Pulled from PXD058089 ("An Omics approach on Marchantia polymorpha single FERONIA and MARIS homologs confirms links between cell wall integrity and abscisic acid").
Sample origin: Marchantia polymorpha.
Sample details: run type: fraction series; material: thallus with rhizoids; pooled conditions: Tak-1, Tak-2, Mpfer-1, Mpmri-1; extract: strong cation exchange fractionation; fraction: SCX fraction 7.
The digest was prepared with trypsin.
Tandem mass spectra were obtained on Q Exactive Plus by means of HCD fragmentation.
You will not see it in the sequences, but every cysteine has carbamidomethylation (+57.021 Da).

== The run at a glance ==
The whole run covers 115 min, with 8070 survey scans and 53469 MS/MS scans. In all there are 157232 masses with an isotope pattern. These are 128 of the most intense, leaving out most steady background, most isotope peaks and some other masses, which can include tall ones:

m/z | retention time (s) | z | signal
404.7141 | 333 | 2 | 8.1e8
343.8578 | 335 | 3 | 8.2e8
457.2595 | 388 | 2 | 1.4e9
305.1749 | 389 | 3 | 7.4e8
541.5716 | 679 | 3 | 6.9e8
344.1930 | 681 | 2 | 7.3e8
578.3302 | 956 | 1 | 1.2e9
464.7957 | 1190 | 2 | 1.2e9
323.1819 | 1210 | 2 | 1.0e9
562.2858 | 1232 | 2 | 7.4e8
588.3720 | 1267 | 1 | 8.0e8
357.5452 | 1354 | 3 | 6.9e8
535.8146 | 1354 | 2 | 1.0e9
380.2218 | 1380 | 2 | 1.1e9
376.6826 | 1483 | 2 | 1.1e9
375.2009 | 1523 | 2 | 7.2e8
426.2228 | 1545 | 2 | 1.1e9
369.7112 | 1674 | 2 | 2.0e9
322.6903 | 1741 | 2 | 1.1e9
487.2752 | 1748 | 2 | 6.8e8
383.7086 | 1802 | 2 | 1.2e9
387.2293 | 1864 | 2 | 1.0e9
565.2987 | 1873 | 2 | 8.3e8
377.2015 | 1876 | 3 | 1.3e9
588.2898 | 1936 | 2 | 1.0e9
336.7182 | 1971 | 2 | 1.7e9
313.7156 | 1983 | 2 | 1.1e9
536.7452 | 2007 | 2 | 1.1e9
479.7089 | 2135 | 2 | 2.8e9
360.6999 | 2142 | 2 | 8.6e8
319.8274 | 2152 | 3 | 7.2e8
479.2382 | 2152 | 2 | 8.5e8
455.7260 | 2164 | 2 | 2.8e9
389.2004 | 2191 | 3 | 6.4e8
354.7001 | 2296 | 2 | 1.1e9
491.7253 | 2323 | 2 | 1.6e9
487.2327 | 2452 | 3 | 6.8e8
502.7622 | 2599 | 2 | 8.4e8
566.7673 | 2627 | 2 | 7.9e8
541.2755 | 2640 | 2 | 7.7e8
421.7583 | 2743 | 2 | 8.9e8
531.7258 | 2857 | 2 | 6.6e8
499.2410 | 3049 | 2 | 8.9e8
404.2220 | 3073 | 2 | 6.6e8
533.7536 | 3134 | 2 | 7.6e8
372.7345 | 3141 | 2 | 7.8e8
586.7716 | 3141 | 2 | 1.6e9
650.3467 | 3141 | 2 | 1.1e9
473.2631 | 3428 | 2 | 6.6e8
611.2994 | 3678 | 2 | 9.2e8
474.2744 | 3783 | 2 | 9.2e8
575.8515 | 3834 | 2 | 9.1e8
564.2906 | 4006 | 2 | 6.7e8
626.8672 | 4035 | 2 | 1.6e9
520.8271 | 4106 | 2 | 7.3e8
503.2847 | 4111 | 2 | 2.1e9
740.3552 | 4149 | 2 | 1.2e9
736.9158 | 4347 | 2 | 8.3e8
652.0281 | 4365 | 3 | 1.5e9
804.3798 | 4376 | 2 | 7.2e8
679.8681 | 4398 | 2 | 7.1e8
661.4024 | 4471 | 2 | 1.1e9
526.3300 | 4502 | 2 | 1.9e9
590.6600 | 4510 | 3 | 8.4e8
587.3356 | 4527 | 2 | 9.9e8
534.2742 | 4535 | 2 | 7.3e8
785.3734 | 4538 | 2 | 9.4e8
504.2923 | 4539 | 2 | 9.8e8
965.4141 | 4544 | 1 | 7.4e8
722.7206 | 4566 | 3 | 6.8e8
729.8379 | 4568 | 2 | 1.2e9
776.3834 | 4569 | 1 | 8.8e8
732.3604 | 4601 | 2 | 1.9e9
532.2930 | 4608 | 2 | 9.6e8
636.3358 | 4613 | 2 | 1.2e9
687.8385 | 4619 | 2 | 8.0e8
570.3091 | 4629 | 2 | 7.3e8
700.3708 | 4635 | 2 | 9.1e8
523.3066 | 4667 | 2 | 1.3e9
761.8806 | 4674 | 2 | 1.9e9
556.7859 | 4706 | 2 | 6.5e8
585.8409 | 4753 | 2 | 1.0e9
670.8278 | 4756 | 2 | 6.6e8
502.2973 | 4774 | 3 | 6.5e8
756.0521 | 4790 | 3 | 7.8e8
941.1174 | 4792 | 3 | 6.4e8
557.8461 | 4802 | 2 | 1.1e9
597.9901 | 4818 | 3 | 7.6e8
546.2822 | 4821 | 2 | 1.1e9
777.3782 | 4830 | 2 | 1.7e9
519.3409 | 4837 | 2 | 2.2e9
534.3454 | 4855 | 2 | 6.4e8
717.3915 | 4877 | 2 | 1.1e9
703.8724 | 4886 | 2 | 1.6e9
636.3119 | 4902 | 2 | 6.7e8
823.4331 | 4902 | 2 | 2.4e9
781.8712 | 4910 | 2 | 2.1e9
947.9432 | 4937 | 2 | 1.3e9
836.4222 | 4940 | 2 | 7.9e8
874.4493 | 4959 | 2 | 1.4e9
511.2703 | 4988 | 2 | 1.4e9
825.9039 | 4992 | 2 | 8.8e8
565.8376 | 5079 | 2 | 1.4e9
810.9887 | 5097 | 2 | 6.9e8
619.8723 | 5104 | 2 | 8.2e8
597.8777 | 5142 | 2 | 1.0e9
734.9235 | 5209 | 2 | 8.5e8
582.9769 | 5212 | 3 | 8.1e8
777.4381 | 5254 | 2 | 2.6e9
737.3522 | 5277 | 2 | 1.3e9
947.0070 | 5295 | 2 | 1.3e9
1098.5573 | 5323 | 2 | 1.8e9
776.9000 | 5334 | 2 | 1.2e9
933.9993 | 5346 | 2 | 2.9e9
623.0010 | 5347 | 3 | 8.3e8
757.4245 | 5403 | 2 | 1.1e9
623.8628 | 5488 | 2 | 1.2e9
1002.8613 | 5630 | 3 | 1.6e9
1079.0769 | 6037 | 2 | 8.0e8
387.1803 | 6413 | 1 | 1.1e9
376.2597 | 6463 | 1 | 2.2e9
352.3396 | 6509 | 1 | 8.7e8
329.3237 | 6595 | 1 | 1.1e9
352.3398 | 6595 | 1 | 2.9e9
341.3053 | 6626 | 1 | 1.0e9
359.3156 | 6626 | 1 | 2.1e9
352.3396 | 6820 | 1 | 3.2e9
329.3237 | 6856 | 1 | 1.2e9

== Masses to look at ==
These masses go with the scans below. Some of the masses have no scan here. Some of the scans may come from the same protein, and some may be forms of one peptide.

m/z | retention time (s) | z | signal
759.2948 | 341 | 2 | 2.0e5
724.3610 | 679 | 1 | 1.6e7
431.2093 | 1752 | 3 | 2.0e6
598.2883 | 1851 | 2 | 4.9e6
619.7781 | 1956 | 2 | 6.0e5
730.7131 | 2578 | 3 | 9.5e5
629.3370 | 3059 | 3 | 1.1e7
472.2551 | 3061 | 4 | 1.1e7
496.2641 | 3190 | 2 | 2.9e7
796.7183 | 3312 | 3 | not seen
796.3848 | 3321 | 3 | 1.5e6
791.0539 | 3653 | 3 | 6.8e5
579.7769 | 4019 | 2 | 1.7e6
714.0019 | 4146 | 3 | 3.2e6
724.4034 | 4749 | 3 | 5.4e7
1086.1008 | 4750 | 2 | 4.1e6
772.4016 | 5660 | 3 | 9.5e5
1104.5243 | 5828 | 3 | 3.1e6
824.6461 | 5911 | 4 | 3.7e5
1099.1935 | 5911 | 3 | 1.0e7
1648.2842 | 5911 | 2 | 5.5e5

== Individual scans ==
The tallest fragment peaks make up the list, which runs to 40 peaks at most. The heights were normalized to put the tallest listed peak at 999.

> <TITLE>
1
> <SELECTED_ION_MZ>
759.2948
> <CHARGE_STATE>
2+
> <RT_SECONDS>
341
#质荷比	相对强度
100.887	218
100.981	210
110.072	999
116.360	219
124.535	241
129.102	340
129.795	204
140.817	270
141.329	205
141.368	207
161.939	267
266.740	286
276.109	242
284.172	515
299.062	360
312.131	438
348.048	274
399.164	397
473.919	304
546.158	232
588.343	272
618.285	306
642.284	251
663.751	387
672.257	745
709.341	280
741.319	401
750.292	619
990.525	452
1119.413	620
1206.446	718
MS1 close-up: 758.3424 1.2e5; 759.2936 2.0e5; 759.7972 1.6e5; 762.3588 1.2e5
Interpretation: SSHSSMDEDEEHK
Confidence: 85%
Source protein: RNA polymerase II subunit 5-mediating protein homolog (Mp_7g07450, A0AAF6BX38)
Assigned peaks:
- 284.172: y2
- 1119.413: y9
- 1206.446: y10
- 672.257: y11²⁺
- 312.131: b3
- 399.164: b4
- 129.102: y1-H2O
- 663.751: y11-NH3²⁺
- 750.292: precursor-H2O²⁺
- 110.072: H immonium

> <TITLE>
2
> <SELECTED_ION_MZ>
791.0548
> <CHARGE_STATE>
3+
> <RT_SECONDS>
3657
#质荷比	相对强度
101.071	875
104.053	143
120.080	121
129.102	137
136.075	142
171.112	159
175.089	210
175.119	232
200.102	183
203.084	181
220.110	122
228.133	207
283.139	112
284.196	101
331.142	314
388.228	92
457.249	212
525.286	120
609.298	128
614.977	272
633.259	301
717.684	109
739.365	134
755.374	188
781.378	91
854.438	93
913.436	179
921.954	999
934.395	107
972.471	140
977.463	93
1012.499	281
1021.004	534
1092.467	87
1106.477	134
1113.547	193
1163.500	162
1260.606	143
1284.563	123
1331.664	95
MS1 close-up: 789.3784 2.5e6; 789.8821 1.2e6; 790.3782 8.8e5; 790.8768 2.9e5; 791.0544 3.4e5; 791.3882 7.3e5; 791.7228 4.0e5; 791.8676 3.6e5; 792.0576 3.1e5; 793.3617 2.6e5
Interpretation: MAQPTPGQTQAFTGTVTEHNVR
Confidence: 99%
Source protein: RNA polymerase II subunit 5-mediating protein homolog (Mp_7g07450, A0AAF6BX38)
Assigned peaks:
- 175.119: y1
- 388.228: y3
- 525.286: y4
- 755.374: y6
- 854.438: y7
- 1331.664: y12
- 921.954: y17²⁺
- 972.471: y18²⁺
- 1021.004: y19²⁺
- 203.084: b2
- 331.142: b3
- 913.436: y17-NH3²⁺
- 175.089: a2
- 200.102: int. AQ
- 283.139: int. PGQ
- 101.071: Q immonium
- 104.053: M immonium
- 120.080: F immonium

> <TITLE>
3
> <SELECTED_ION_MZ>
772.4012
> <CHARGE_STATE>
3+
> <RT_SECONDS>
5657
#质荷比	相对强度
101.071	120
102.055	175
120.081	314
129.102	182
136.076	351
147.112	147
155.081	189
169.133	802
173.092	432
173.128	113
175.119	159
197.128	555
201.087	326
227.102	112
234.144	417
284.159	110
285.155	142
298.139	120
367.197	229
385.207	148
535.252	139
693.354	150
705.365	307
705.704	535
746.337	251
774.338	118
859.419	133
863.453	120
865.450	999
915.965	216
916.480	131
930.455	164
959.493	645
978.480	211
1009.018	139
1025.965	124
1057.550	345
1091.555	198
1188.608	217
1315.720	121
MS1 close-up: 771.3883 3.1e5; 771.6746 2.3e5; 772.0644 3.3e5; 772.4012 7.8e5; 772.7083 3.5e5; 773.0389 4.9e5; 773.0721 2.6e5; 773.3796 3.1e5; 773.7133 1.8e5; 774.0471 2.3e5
Interpretation: AEPVSTPEVEALLDSIKWDSK picked at isotope +1
Confidence: 99%
Source protein: Phosphoribosyl-AMP cyclohydrolase domain-containing protein (AXG93_2912s1360, A0A176WIX5)
Assigned peaks:
- 147.112: y1
- 234.144: y2
- 535.252: y4
- 863.453: y7
- 978.480: y8
- 1091.555: y9
- 865.450: y15²⁺
- 915.965: y16²⁺
- 959.493: y17²⁺
- 1009.018: y18²⁺
- 1057.550: y19²⁺
- 705.365: y19³⁺
- 201.087: b2
- 298.139: b3
- 129.102: y1-H2O
- 173.092: a2
- 169.133: int. PV-CO
- 197.128: int. PV
- 227.102: int. EP
- 284.159: int. PVS
- 385.207: int. PVST
- 102.055: E immonium
- 705.704: y19³⁺ M+1

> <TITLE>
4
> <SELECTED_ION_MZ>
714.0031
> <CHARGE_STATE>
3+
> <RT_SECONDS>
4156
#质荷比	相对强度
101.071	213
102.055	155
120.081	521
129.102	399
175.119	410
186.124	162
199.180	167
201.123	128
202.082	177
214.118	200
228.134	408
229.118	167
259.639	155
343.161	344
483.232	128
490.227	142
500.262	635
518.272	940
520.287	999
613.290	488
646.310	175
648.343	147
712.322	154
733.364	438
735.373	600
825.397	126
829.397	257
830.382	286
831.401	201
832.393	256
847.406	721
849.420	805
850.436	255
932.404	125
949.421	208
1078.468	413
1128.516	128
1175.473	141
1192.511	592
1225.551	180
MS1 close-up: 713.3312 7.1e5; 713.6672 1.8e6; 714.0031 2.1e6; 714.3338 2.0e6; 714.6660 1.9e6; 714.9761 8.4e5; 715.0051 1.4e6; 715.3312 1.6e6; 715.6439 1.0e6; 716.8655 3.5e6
Interpretation: not identified

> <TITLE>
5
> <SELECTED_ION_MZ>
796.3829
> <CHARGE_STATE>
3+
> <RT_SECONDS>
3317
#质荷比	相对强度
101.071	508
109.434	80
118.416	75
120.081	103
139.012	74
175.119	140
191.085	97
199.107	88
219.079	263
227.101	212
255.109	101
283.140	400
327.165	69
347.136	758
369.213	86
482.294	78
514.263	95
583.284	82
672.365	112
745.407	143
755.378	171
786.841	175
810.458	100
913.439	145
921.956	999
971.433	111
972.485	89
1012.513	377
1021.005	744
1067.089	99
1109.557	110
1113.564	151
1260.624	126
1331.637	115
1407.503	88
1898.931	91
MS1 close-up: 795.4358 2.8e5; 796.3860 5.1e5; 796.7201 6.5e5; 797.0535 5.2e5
Against scan 2, this peptide measures about 15.98 Da heavier. Shared peaks include scan 2's y1, y6, y17²⁺, y18²⁺ and y19²⁺.
Interpretation: M[Oxidation]AQPTPGQTQAFTGTVTEHNVR
Confidence: 90%
Source protein: RNA polymerase II subunit 5-mediating protein homolog (Mp_7g07450, A0AAF6BX38)
Assigned peaks:
- 175.119: y1
- 755.378: y6
- 1012.513: y9
- 1113.564: y10
- 1260.624: y11
- 921.956: y17²⁺
- 972.485: y18²⁺
- 1021.005: y19²⁺
- 219.079: b2
- 347.136: b3
- 913.439: y17-NH3²⁺
- 283.140: b3-CH4SO
- 191.085: a2
- 199.107: int. PT
- 327.165: int. QPT
- 583.284: int. PGQTQA
- 101.071: Q immonium
- 120.081: F immonium

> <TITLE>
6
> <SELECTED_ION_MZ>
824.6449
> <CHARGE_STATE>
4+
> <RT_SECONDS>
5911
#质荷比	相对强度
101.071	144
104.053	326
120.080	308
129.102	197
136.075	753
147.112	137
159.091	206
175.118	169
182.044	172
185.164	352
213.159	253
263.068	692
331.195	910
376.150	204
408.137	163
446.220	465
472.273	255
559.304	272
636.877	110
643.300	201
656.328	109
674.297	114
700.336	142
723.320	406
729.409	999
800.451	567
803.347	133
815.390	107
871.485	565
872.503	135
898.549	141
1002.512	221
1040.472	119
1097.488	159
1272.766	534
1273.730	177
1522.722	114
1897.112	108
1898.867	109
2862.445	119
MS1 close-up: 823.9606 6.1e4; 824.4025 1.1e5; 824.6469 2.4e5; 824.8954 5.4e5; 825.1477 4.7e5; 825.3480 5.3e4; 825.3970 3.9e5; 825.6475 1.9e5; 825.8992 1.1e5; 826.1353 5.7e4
Interpretation: VLSNDNPNWGYNAATGVYEDLMAAGIIDPSK
Confidence: 90%
Source protein: RuBisCO large subunit-binding protein subunit beta, chloroplastic (AXG93_3040s1370, A0A176VZV5)
Assigned peaks:
- 147.112: y1
- 331.195: y3
- 446.220: y4
- 559.304: y5
- 729.409: y7
- 800.451: y8
- 871.485: y9
- 1002.512: y10
- 1522.722: y14
- 213.159: b2
- 643.300: b6
- 1040.472: b9
- 1097.488: b10
- 129.102: y1-H2O
- 723.320: b7-NH3
- 185.164: a2
- 408.137: int. YED
- 104.053: M immonium
- 136.075: Y immonium
- 159.091: W immonium

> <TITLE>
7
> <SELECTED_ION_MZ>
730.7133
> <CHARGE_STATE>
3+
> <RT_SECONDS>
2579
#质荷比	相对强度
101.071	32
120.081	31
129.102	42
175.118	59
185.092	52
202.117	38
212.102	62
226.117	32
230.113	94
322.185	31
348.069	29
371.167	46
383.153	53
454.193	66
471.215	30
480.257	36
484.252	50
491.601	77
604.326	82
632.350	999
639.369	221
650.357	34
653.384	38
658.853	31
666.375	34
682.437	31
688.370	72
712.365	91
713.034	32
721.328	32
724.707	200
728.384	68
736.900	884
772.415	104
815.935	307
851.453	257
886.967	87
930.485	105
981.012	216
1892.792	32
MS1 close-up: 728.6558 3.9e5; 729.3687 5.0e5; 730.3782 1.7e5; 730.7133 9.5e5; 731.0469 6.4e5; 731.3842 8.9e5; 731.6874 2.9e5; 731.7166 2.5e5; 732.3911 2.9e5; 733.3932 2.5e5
Interpretation: QTTSAASAPPAPGGAPIESRPAR
Confidence: 90%
Source protein: Tetraspanin-18 (Mp_4g20500, A0AAF6BBZ7)
Assigned peaks:
- 175.118: y1
- 604.326: y12²⁺
- 688.370: y14²⁺
- 736.900: y15²⁺
- 772.415: y16²⁺
- 815.935: y17²⁺
- 851.453: y18²⁺
- 886.967: y19²⁺
- 930.485: y20²⁺
- 981.012: y21²⁺
- 230.113: b2
- 728.384: y15-NH3²⁺
- 212.102: b2-H2O
- 471.215: b5-H2O
- 101.071: a1
- 202.117: a2
- 724.707: precursor-H2O³⁺
- 226.117: int. APG

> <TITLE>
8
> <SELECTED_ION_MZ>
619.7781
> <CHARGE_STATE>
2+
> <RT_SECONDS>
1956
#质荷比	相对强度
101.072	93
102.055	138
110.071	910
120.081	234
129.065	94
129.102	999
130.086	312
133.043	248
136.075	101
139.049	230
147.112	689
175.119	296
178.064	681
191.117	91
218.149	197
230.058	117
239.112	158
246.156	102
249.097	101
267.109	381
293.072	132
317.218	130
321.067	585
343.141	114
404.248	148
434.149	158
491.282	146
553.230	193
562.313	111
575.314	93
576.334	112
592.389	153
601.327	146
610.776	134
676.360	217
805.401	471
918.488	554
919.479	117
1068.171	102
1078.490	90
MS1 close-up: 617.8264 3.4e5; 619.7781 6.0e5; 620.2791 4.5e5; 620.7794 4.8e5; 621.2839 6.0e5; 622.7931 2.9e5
Interpretation: CCLENASSVAK
Confidence: 99%
Source protein: RuBisCO large subunit-binding protein subunit beta, chloroplastic (AXG93_3040s1370, A0A176VZV5)
Assigned peaks:
- 147.112: y1
- 218.149: y2
- 317.218: y3
- 404.248: y4
- 491.282: y5
- 562.313: y6
- 676.360: y7
- 805.401: y8
- 918.488: y9
- 321.067: b2
- 434.149: b3
- 129.102: y1-H2O
- 130.086: y1-NH3
- 133.043: a1
- 293.072: a2
- 610.776: precursor-H2O²⁺
- 102.055: E immonium

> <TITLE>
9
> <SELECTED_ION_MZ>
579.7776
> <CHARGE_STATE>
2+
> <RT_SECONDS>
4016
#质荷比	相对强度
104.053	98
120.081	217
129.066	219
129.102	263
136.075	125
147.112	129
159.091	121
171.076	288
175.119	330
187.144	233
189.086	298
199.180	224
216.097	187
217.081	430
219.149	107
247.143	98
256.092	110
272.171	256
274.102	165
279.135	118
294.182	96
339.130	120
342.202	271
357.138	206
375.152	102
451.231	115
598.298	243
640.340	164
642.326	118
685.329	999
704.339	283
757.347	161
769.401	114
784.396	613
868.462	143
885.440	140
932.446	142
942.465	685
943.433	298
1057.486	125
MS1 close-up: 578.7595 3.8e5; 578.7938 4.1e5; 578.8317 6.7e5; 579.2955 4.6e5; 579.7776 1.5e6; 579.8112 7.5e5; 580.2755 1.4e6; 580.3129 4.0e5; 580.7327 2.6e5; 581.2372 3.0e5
Interpretation: TDGTVSFFER
Confidence: 99%
Source protein: Uncharacterized protein (AXG93_4751s1050, A0A176VEE4)
Assigned peaks:
- 175.119: y1
- 451.231: y3
- 598.298: y4
- 685.329: y5
- 784.396: y6
- 885.440: y7
- 942.465: y8
- 1057.486: y9
- 217.081: b2
- 274.102: b3
- 375.152: b4
- 256.092: b3-H2O
- 357.138: b4-H2O
- 189.086: a2
- 120.081: F immonium

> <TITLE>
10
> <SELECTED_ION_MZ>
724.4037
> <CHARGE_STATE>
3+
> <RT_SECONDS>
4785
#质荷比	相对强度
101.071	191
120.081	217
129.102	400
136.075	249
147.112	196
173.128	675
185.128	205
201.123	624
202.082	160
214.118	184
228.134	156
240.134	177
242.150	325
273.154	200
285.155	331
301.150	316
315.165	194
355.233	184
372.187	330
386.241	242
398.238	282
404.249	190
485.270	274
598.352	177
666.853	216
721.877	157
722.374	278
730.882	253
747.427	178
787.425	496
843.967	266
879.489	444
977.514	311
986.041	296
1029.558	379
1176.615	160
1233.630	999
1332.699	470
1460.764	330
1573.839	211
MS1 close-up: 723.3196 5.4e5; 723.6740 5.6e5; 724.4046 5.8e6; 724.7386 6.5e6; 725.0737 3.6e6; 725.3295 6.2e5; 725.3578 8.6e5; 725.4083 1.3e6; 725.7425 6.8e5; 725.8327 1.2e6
Interpretation: LSGGVAIIQVGAQTETELKEK
Confidence: 99%
Source protein: RuBisCO large subunit-binding protein subunit beta, chloroplastic (AXG93_3040s1370, A0A176VZV5)
Assigned peaks:
- 147.112: y1
- 404.249: y3
- 747.427: y6
- 977.514: y8
- 1176.615: y10
- 1233.630: y11
- 1332.699: y12
- 666.853: y12²⁺
- 1460.764: y13
- 730.882: y13²⁺
- 1573.839: y14
- 787.425: y14²⁺
- 843.967: y15²⁺
- 879.489: y16²⁺
- 986.041: y19²⁺
- 1029.558: y20²⁺
- 201.123: b2
- 315.165: b4
- 485.270: b6
- 598.352: b7
- 129.102: y1-H2O
- 386.241: y3-H2O
- 721.877: y13-H2O²⁺
- 722.374: y13-NH3²⁺
- 240.134: b3-H2O
- 173.128: a2
- 185.128: int. AI
- 202.082: int. SGG
- 214.118: int. GGV
- 228.134: int. QV
- 242.150: int. IQ
- 285.155: int. QVG
- 301.150: int. AQT
- 355.233: int. IIQ
- 398.238: int. IQVG
- 101.071: Q immonium

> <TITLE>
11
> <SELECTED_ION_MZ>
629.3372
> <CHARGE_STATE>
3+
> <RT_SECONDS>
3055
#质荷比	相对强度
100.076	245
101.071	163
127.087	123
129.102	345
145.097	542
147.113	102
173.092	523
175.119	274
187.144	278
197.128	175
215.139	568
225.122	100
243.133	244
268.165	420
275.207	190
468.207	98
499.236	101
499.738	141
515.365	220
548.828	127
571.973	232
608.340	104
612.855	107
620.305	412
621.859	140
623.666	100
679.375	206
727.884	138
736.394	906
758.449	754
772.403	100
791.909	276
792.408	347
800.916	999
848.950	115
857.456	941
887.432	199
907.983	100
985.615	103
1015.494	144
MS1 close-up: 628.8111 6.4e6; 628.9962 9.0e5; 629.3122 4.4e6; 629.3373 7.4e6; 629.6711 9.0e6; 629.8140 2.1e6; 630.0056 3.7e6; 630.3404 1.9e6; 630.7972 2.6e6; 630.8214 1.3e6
Interpretation: ATLENDEQKVGADIVKR
Confidence: 99%
Source protein: RuBisCO large subunit-binding protein subunit beta, chloroplastic (AXG93_3040s1370, A0A176VZV5)
Assigned peaks:
- 175.119: y1
- 515.365: y4
- 758.449: y7
- 985.615: y9
- 621.859: y11²⁺
- 679.375: y12²⁺
- 736.394: y13²⁺
- 800.916: y14²⁺
- 857.456: y15²⁺
- 571.973: y15³⁺
- 907.983: y16²⁺
- 173.092: b2
- 548.828: y10-NH3²⁺
- 612.855: y11-H2O²⁺
- 727.884: y13-NH3²⁺
- 791.909: y14-H2O²⁺
- 848.950: y15-NH3²⁺
- 268.165: b3-H2O
- 145.097: a2
- 623.666: precursor-NH3³⁺
- 187.144: int. TL-CO
- 197.128: int. TL-H2O
- 215.139: int. TL
- 225.122: int. LE-H2O
- 243.133: int. LE
- 101.071: Q immonium
- 792.408: y14-H2O²⁺ M+1

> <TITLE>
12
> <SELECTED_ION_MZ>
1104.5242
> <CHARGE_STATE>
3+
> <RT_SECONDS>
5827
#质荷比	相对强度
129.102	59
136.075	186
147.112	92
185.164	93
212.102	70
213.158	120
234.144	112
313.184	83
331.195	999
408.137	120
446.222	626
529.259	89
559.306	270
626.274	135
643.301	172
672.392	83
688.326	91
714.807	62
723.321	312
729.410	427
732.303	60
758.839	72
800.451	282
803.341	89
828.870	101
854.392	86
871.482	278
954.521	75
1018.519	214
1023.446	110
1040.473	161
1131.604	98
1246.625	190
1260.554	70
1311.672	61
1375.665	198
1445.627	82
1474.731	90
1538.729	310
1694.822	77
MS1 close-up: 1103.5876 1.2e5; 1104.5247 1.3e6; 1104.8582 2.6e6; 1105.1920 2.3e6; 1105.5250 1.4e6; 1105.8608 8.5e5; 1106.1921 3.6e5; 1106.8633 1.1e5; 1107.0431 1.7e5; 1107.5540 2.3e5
Relative to scan 6, this peptide measures about 16.00 Da heavier. Recurring here: that scan's b9, y1, y3, y4, y5, y7, y8 and y9. Shifted by that mass: scan 6's y10 to 1018.519, y14 to 1538.729.
Interpretation: VLSNDNPNWGYNAATGVYEDLM[Oxidation]AAGIIDPSK
Confidence: 99%
Source protein: RuBisCO large subunit-binding protein subunit beta, chloroplastic (AXG93_3040s1370, A0A176VZV5)
Assigned peaks:
- 147.112: y1
- 234.144: y2
- 331.195: y3
- 446.222: y4
- 559.306: y5
- 672.392: y6
- 729.410: y7
- 800.451: y8
- 871.482: y9
- 1018.519: y10
- 1131.604: y11
- 1246.625: y12
- 1375.665: y13
- 1538.729: y14
- 1694.822: y16
- 213.158: b2
- 529.259: b5
- 643.301: b6
- 854.392: b8
- 1040.473: b9
- 1260.554: b11
- 1445.627: b13
- 129.102: y1-H2O
- 313.184: y3-H2O
- 954.521: y10-CH4SO
- 1311.672: y13-CH4SO
- 1474.731: y14-CH4SO
- 626.274: b6-NH3
- 723.321: b7-NH3
- 1023.446: b9-NH3
- 185.164: a2
- 212.102: int. NP
- 408.137: int. YED
- 732.303: int. PNWGYN
- 136.075: Y immonium

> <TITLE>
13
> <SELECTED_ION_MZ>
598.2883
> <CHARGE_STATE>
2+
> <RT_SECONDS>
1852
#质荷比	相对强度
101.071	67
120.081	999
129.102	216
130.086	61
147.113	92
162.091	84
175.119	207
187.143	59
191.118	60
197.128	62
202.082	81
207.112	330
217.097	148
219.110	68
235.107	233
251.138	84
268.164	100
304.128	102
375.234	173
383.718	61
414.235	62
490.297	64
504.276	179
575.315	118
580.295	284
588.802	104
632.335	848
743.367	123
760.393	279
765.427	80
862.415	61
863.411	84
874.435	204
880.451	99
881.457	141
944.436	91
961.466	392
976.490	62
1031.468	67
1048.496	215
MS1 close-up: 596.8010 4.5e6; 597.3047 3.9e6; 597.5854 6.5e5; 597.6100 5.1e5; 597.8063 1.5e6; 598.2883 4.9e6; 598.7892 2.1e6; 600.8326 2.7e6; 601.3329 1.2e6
Interpretation: FSSNQGAESIR
Confidence: 99%
Source protein: RNA polymerase II subunit 5-mediating protein homolog (Mp_7g07450, A0AAF6BX38)
Assigned peaks:
- 175.119: y1
- 375.234: y3
- 504.276: y4
- 575.315: y5
- 632.335: y6
- 760.393: y7
- 874.435: y8
- 961.466: y9
- 1048.496: y10
- 235.107: b2
- 743.367: y7-NH3
- 944.436: y9-NH3
- 1031.468: y10-NH3
- 217.097: b2-H2O
- 304.128: b3-H2O
- 207.112: a2
- 202.082: int. SN
- 101.071: Q immonium
- 120.081: F immonium

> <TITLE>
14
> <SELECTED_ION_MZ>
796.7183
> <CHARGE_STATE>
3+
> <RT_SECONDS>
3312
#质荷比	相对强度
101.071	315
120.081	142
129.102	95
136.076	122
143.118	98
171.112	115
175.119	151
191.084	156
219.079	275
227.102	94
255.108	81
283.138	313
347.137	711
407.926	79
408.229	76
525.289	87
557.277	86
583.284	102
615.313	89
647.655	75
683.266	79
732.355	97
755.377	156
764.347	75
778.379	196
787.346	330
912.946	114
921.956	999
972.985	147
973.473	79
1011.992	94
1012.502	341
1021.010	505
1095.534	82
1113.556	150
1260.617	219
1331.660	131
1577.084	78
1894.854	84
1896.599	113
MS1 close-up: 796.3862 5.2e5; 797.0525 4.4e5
Interpretation: M[Oxidation]AQPTPGQTQAFTGTVTEHNVR picked at isotope +1
Confidence: 90%
Source protein: RNA polymerase II subunit 5-mediating protein homolog (Mp_7g07450, A0AAF6BX38)
Assigned peaks:
- 175.119: y1
- 525.289: y4
- 755.377: y6
- 1012.502: y9
- 1113.556: y10
- 557.277: y10²⁺
- 1260.617: y11
- 1331.660: y12
- 921.956: y17²⁺
- 1021.010: y19²⁺
- 219.079: b2
- 347.137: b3
- 1095.534: y10-H2O
- 912.946: y17-H2O²⁺
- 1011.992: y19-H2O²⁺
- 283.138: b3-CH4SO
- 191.084: a2
- 583.284: int. PGQTQA
- 101.071: Q immonium
- 120.081: F immonium

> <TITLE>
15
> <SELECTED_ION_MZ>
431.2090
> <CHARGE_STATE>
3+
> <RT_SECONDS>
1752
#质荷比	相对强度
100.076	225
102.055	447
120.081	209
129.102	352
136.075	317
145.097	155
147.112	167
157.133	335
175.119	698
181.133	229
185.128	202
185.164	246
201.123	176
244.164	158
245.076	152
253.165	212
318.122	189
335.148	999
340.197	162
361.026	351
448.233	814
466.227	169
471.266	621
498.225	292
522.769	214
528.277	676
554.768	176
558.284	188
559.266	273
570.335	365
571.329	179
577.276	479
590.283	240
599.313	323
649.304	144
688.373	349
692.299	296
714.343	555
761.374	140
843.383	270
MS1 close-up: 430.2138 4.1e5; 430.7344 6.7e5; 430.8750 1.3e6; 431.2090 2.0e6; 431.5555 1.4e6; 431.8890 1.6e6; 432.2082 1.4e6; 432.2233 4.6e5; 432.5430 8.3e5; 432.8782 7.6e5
Interpretation: IREEADELCR picked at isotope +1
Confidence: 99%
Source protein: Phosphoribosyl-AMP cyclohydrolase domain-containing protein (AXG93_2912s1360, A0A176WIX5)
Assigned peaks:
- 175.119: y1
- 335.148: y2
- 448.233: y3
- 577.276: y4
- 692.299: y5
- 528.277: b4
- 599.313: b5
- 714.343: b6
- 843.383: b7
- 318.122: y2-NH3
- 559.266: y4-H2O
- 253.165: b2-NH3
- 245.076: int. DE
- 102.055: E immonium

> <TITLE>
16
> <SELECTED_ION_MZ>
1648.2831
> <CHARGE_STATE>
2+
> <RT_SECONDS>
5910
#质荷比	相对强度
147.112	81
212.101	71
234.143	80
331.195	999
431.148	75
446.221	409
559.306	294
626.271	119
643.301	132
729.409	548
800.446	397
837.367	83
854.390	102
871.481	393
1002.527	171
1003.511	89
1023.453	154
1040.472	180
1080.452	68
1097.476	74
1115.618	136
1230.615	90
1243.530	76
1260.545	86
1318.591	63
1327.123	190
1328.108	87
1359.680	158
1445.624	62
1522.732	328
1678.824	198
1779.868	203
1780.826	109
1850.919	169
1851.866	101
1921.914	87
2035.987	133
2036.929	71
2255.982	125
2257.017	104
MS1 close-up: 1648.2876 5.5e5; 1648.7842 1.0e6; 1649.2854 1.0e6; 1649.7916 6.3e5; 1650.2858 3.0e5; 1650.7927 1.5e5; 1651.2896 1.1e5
The same neutral mass as scan 6, in a different charge state and at about the same time. The peaks in common include scan 6's y3, y4, y5, y7, y8, y9, y10 and y14.
Interpretation: VLSNDNPNWGYNAATGVYEDLMAAGIIDPSK
Confidence: 99%
Source protein: RuBisCO large subunit-binding protein subunit beta, chloroplastic (AXG93_3040s1370, A0A176VZV5)
Assigned peaks:
- 147.112: y1
- 234.143: y2
- 331.195: y3
- 446.221: y4
- 559.306: y5
- 729.409: y7
- 800.446: y8
- 871.481: y9
- 1002.527: y10
- 1359.680: y13
- 1522.732: y14
- 1678.824: y16
- 1779.868: y17
- 1850.919: y18
- 2035.987: y20
- 1327.123: y25²⁺
- 643.301: b6
- 854.390: b8
- 1040.472: b9
- 1260.545: b11
- 1445.624: b13
- 626.271: b6-NH3
- 837.367: b8-NH3
- 1023.453: b9-NH3
- 1243.530: b11-NH3
- 212.101: int. NP
- 431.148: int. SNDN

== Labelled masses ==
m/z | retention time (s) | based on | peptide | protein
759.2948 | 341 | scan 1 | SSHSSMDEDEEHK | RNA polymerase II subunit 5-mediating protein homolog (A0AAF6BX38)
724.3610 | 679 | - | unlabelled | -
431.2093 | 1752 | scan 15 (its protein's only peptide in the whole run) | IREEADELCR picked at isotope +1 | Phosphoribosyl-AMP cyclohydrolase domain-containing protein (A0A176WIX5) (rests on one peptide)
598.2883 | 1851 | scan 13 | FSSNQGAESIR | RNA polymerase II subunit 5-mediating protein homolog (A0AAF6BX38)
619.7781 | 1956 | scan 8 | CCLENASSVAK | RuBisCO large subunit-binding protein subunit beta, chloroplastic (A0A176VZV5)
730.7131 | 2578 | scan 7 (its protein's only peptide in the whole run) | QTTSAASAPPAPGGAPIESRPAR | Tetraspanin-18 (A0AAF6BBZ7) (rests on one peptide)
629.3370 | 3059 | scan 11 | ATLENDEQKVGADIVKR | RuBisCO large subunit-binding protein subunit beta, chloroplastic (A0A176VZV5)
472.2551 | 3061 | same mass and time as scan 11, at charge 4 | ATLENDEQKVGADIVKR | RuBisCO large subunit-binding protein subunit beta, chloroplastic (A0A176VZV5)
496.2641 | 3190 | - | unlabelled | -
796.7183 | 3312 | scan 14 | M[Oxidation]AQPTPGQTQAFTGTVTEHNVR picked at isotope +1 | RNA polymerase II subunit 5-mediating protein homolog (A0AAF6BX38)
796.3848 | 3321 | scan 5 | M[Oxidation]AQPTPGQTQAFTGTVTEHNVR | RNA polymerase II subunit 5-mediating protein homolog (A0AAF6BX38)
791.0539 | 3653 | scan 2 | MAQPTPGQTQAFTGTVTEHNVR | RNA polymerase II subunit 5-mediating protein homolog (A0AAF6BX38)
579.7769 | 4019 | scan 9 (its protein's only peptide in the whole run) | TDGTVSFFER | Uncharacterized protein (A0A176VEE4) (rests on one peptide)
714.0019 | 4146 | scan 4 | unlabelled | -
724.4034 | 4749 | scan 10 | LSGGVAIIQVGAQTETELKEK | RuBisCO large subunit-binding protein subunit beta, chloroplastic (A0A176VZV5)
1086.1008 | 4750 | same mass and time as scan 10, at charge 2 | LSGGVAIIQVGAQTETELKEK | RuBisCO large subunit-binding protein subunit beta, chloroplastic (A0A176VZV5)
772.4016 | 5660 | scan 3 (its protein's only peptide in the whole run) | AEPVSTPEVEALLDSIKWDSK picked at isotope +1 | Phosphoribosyl-AMP cyclohydrolase domain-containing protein (A0A176WIX5) (rests on one peptide)
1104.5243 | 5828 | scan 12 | VLSNDNPNWGYNAATGVYEDLM[Oxidation]AAGIIDPSK | RuBisCO large subunit-binding protein subunit beta, chloroplastic (A0A176VZV5)
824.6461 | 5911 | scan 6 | VLSNDNPNWGYNAATGVYEDLMAAGIIDPSK | RuBisCO large subunit-binding protein subunit beta, chloroplastic (A0A176VZV5)
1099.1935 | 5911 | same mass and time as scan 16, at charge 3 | VLSNDNPNWGYNAATGVYEDLMAAGIIDPSK | RuBisCO large subunit-binding protein subunit beta, chloroplastic (A0A176VZV5)
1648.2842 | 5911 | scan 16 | VLSNDNPNWGYNAATGVYEDLMAAGIIDPSK | RuBisCO large subunit-binding protein subunit beta, chloroplastic (A0A176VZV5)

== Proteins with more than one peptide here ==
- Scans 1, 2, 5, 13 and 14: 3 peptides of RNA polymerase II subunit 5-mediating protein homolog (Mp_7g07450, A0AAF6BX38). These scans cover residues 195-207, 313-323 and 445-466 of its 527 residues.
- Scans 3 and 15: 2 peptides of Phosphoribosyl-AMP cyclohydrolase domain-containing protein (AXG93_2912s1360, A0A176WIX5). These scans cover residues 78-98 and 238-247 of its 308 residues.
- Scans 6, 8, 10, 11, 12 and 16: 4 peptides of RuBisCO large subunit-binding protein subunit beta, chloroplastic (AXG93_3040s1370, A0A176VZV5). These scans cover residues 439-459, 498-514, 538-568 and 572-582 of its 613 residues.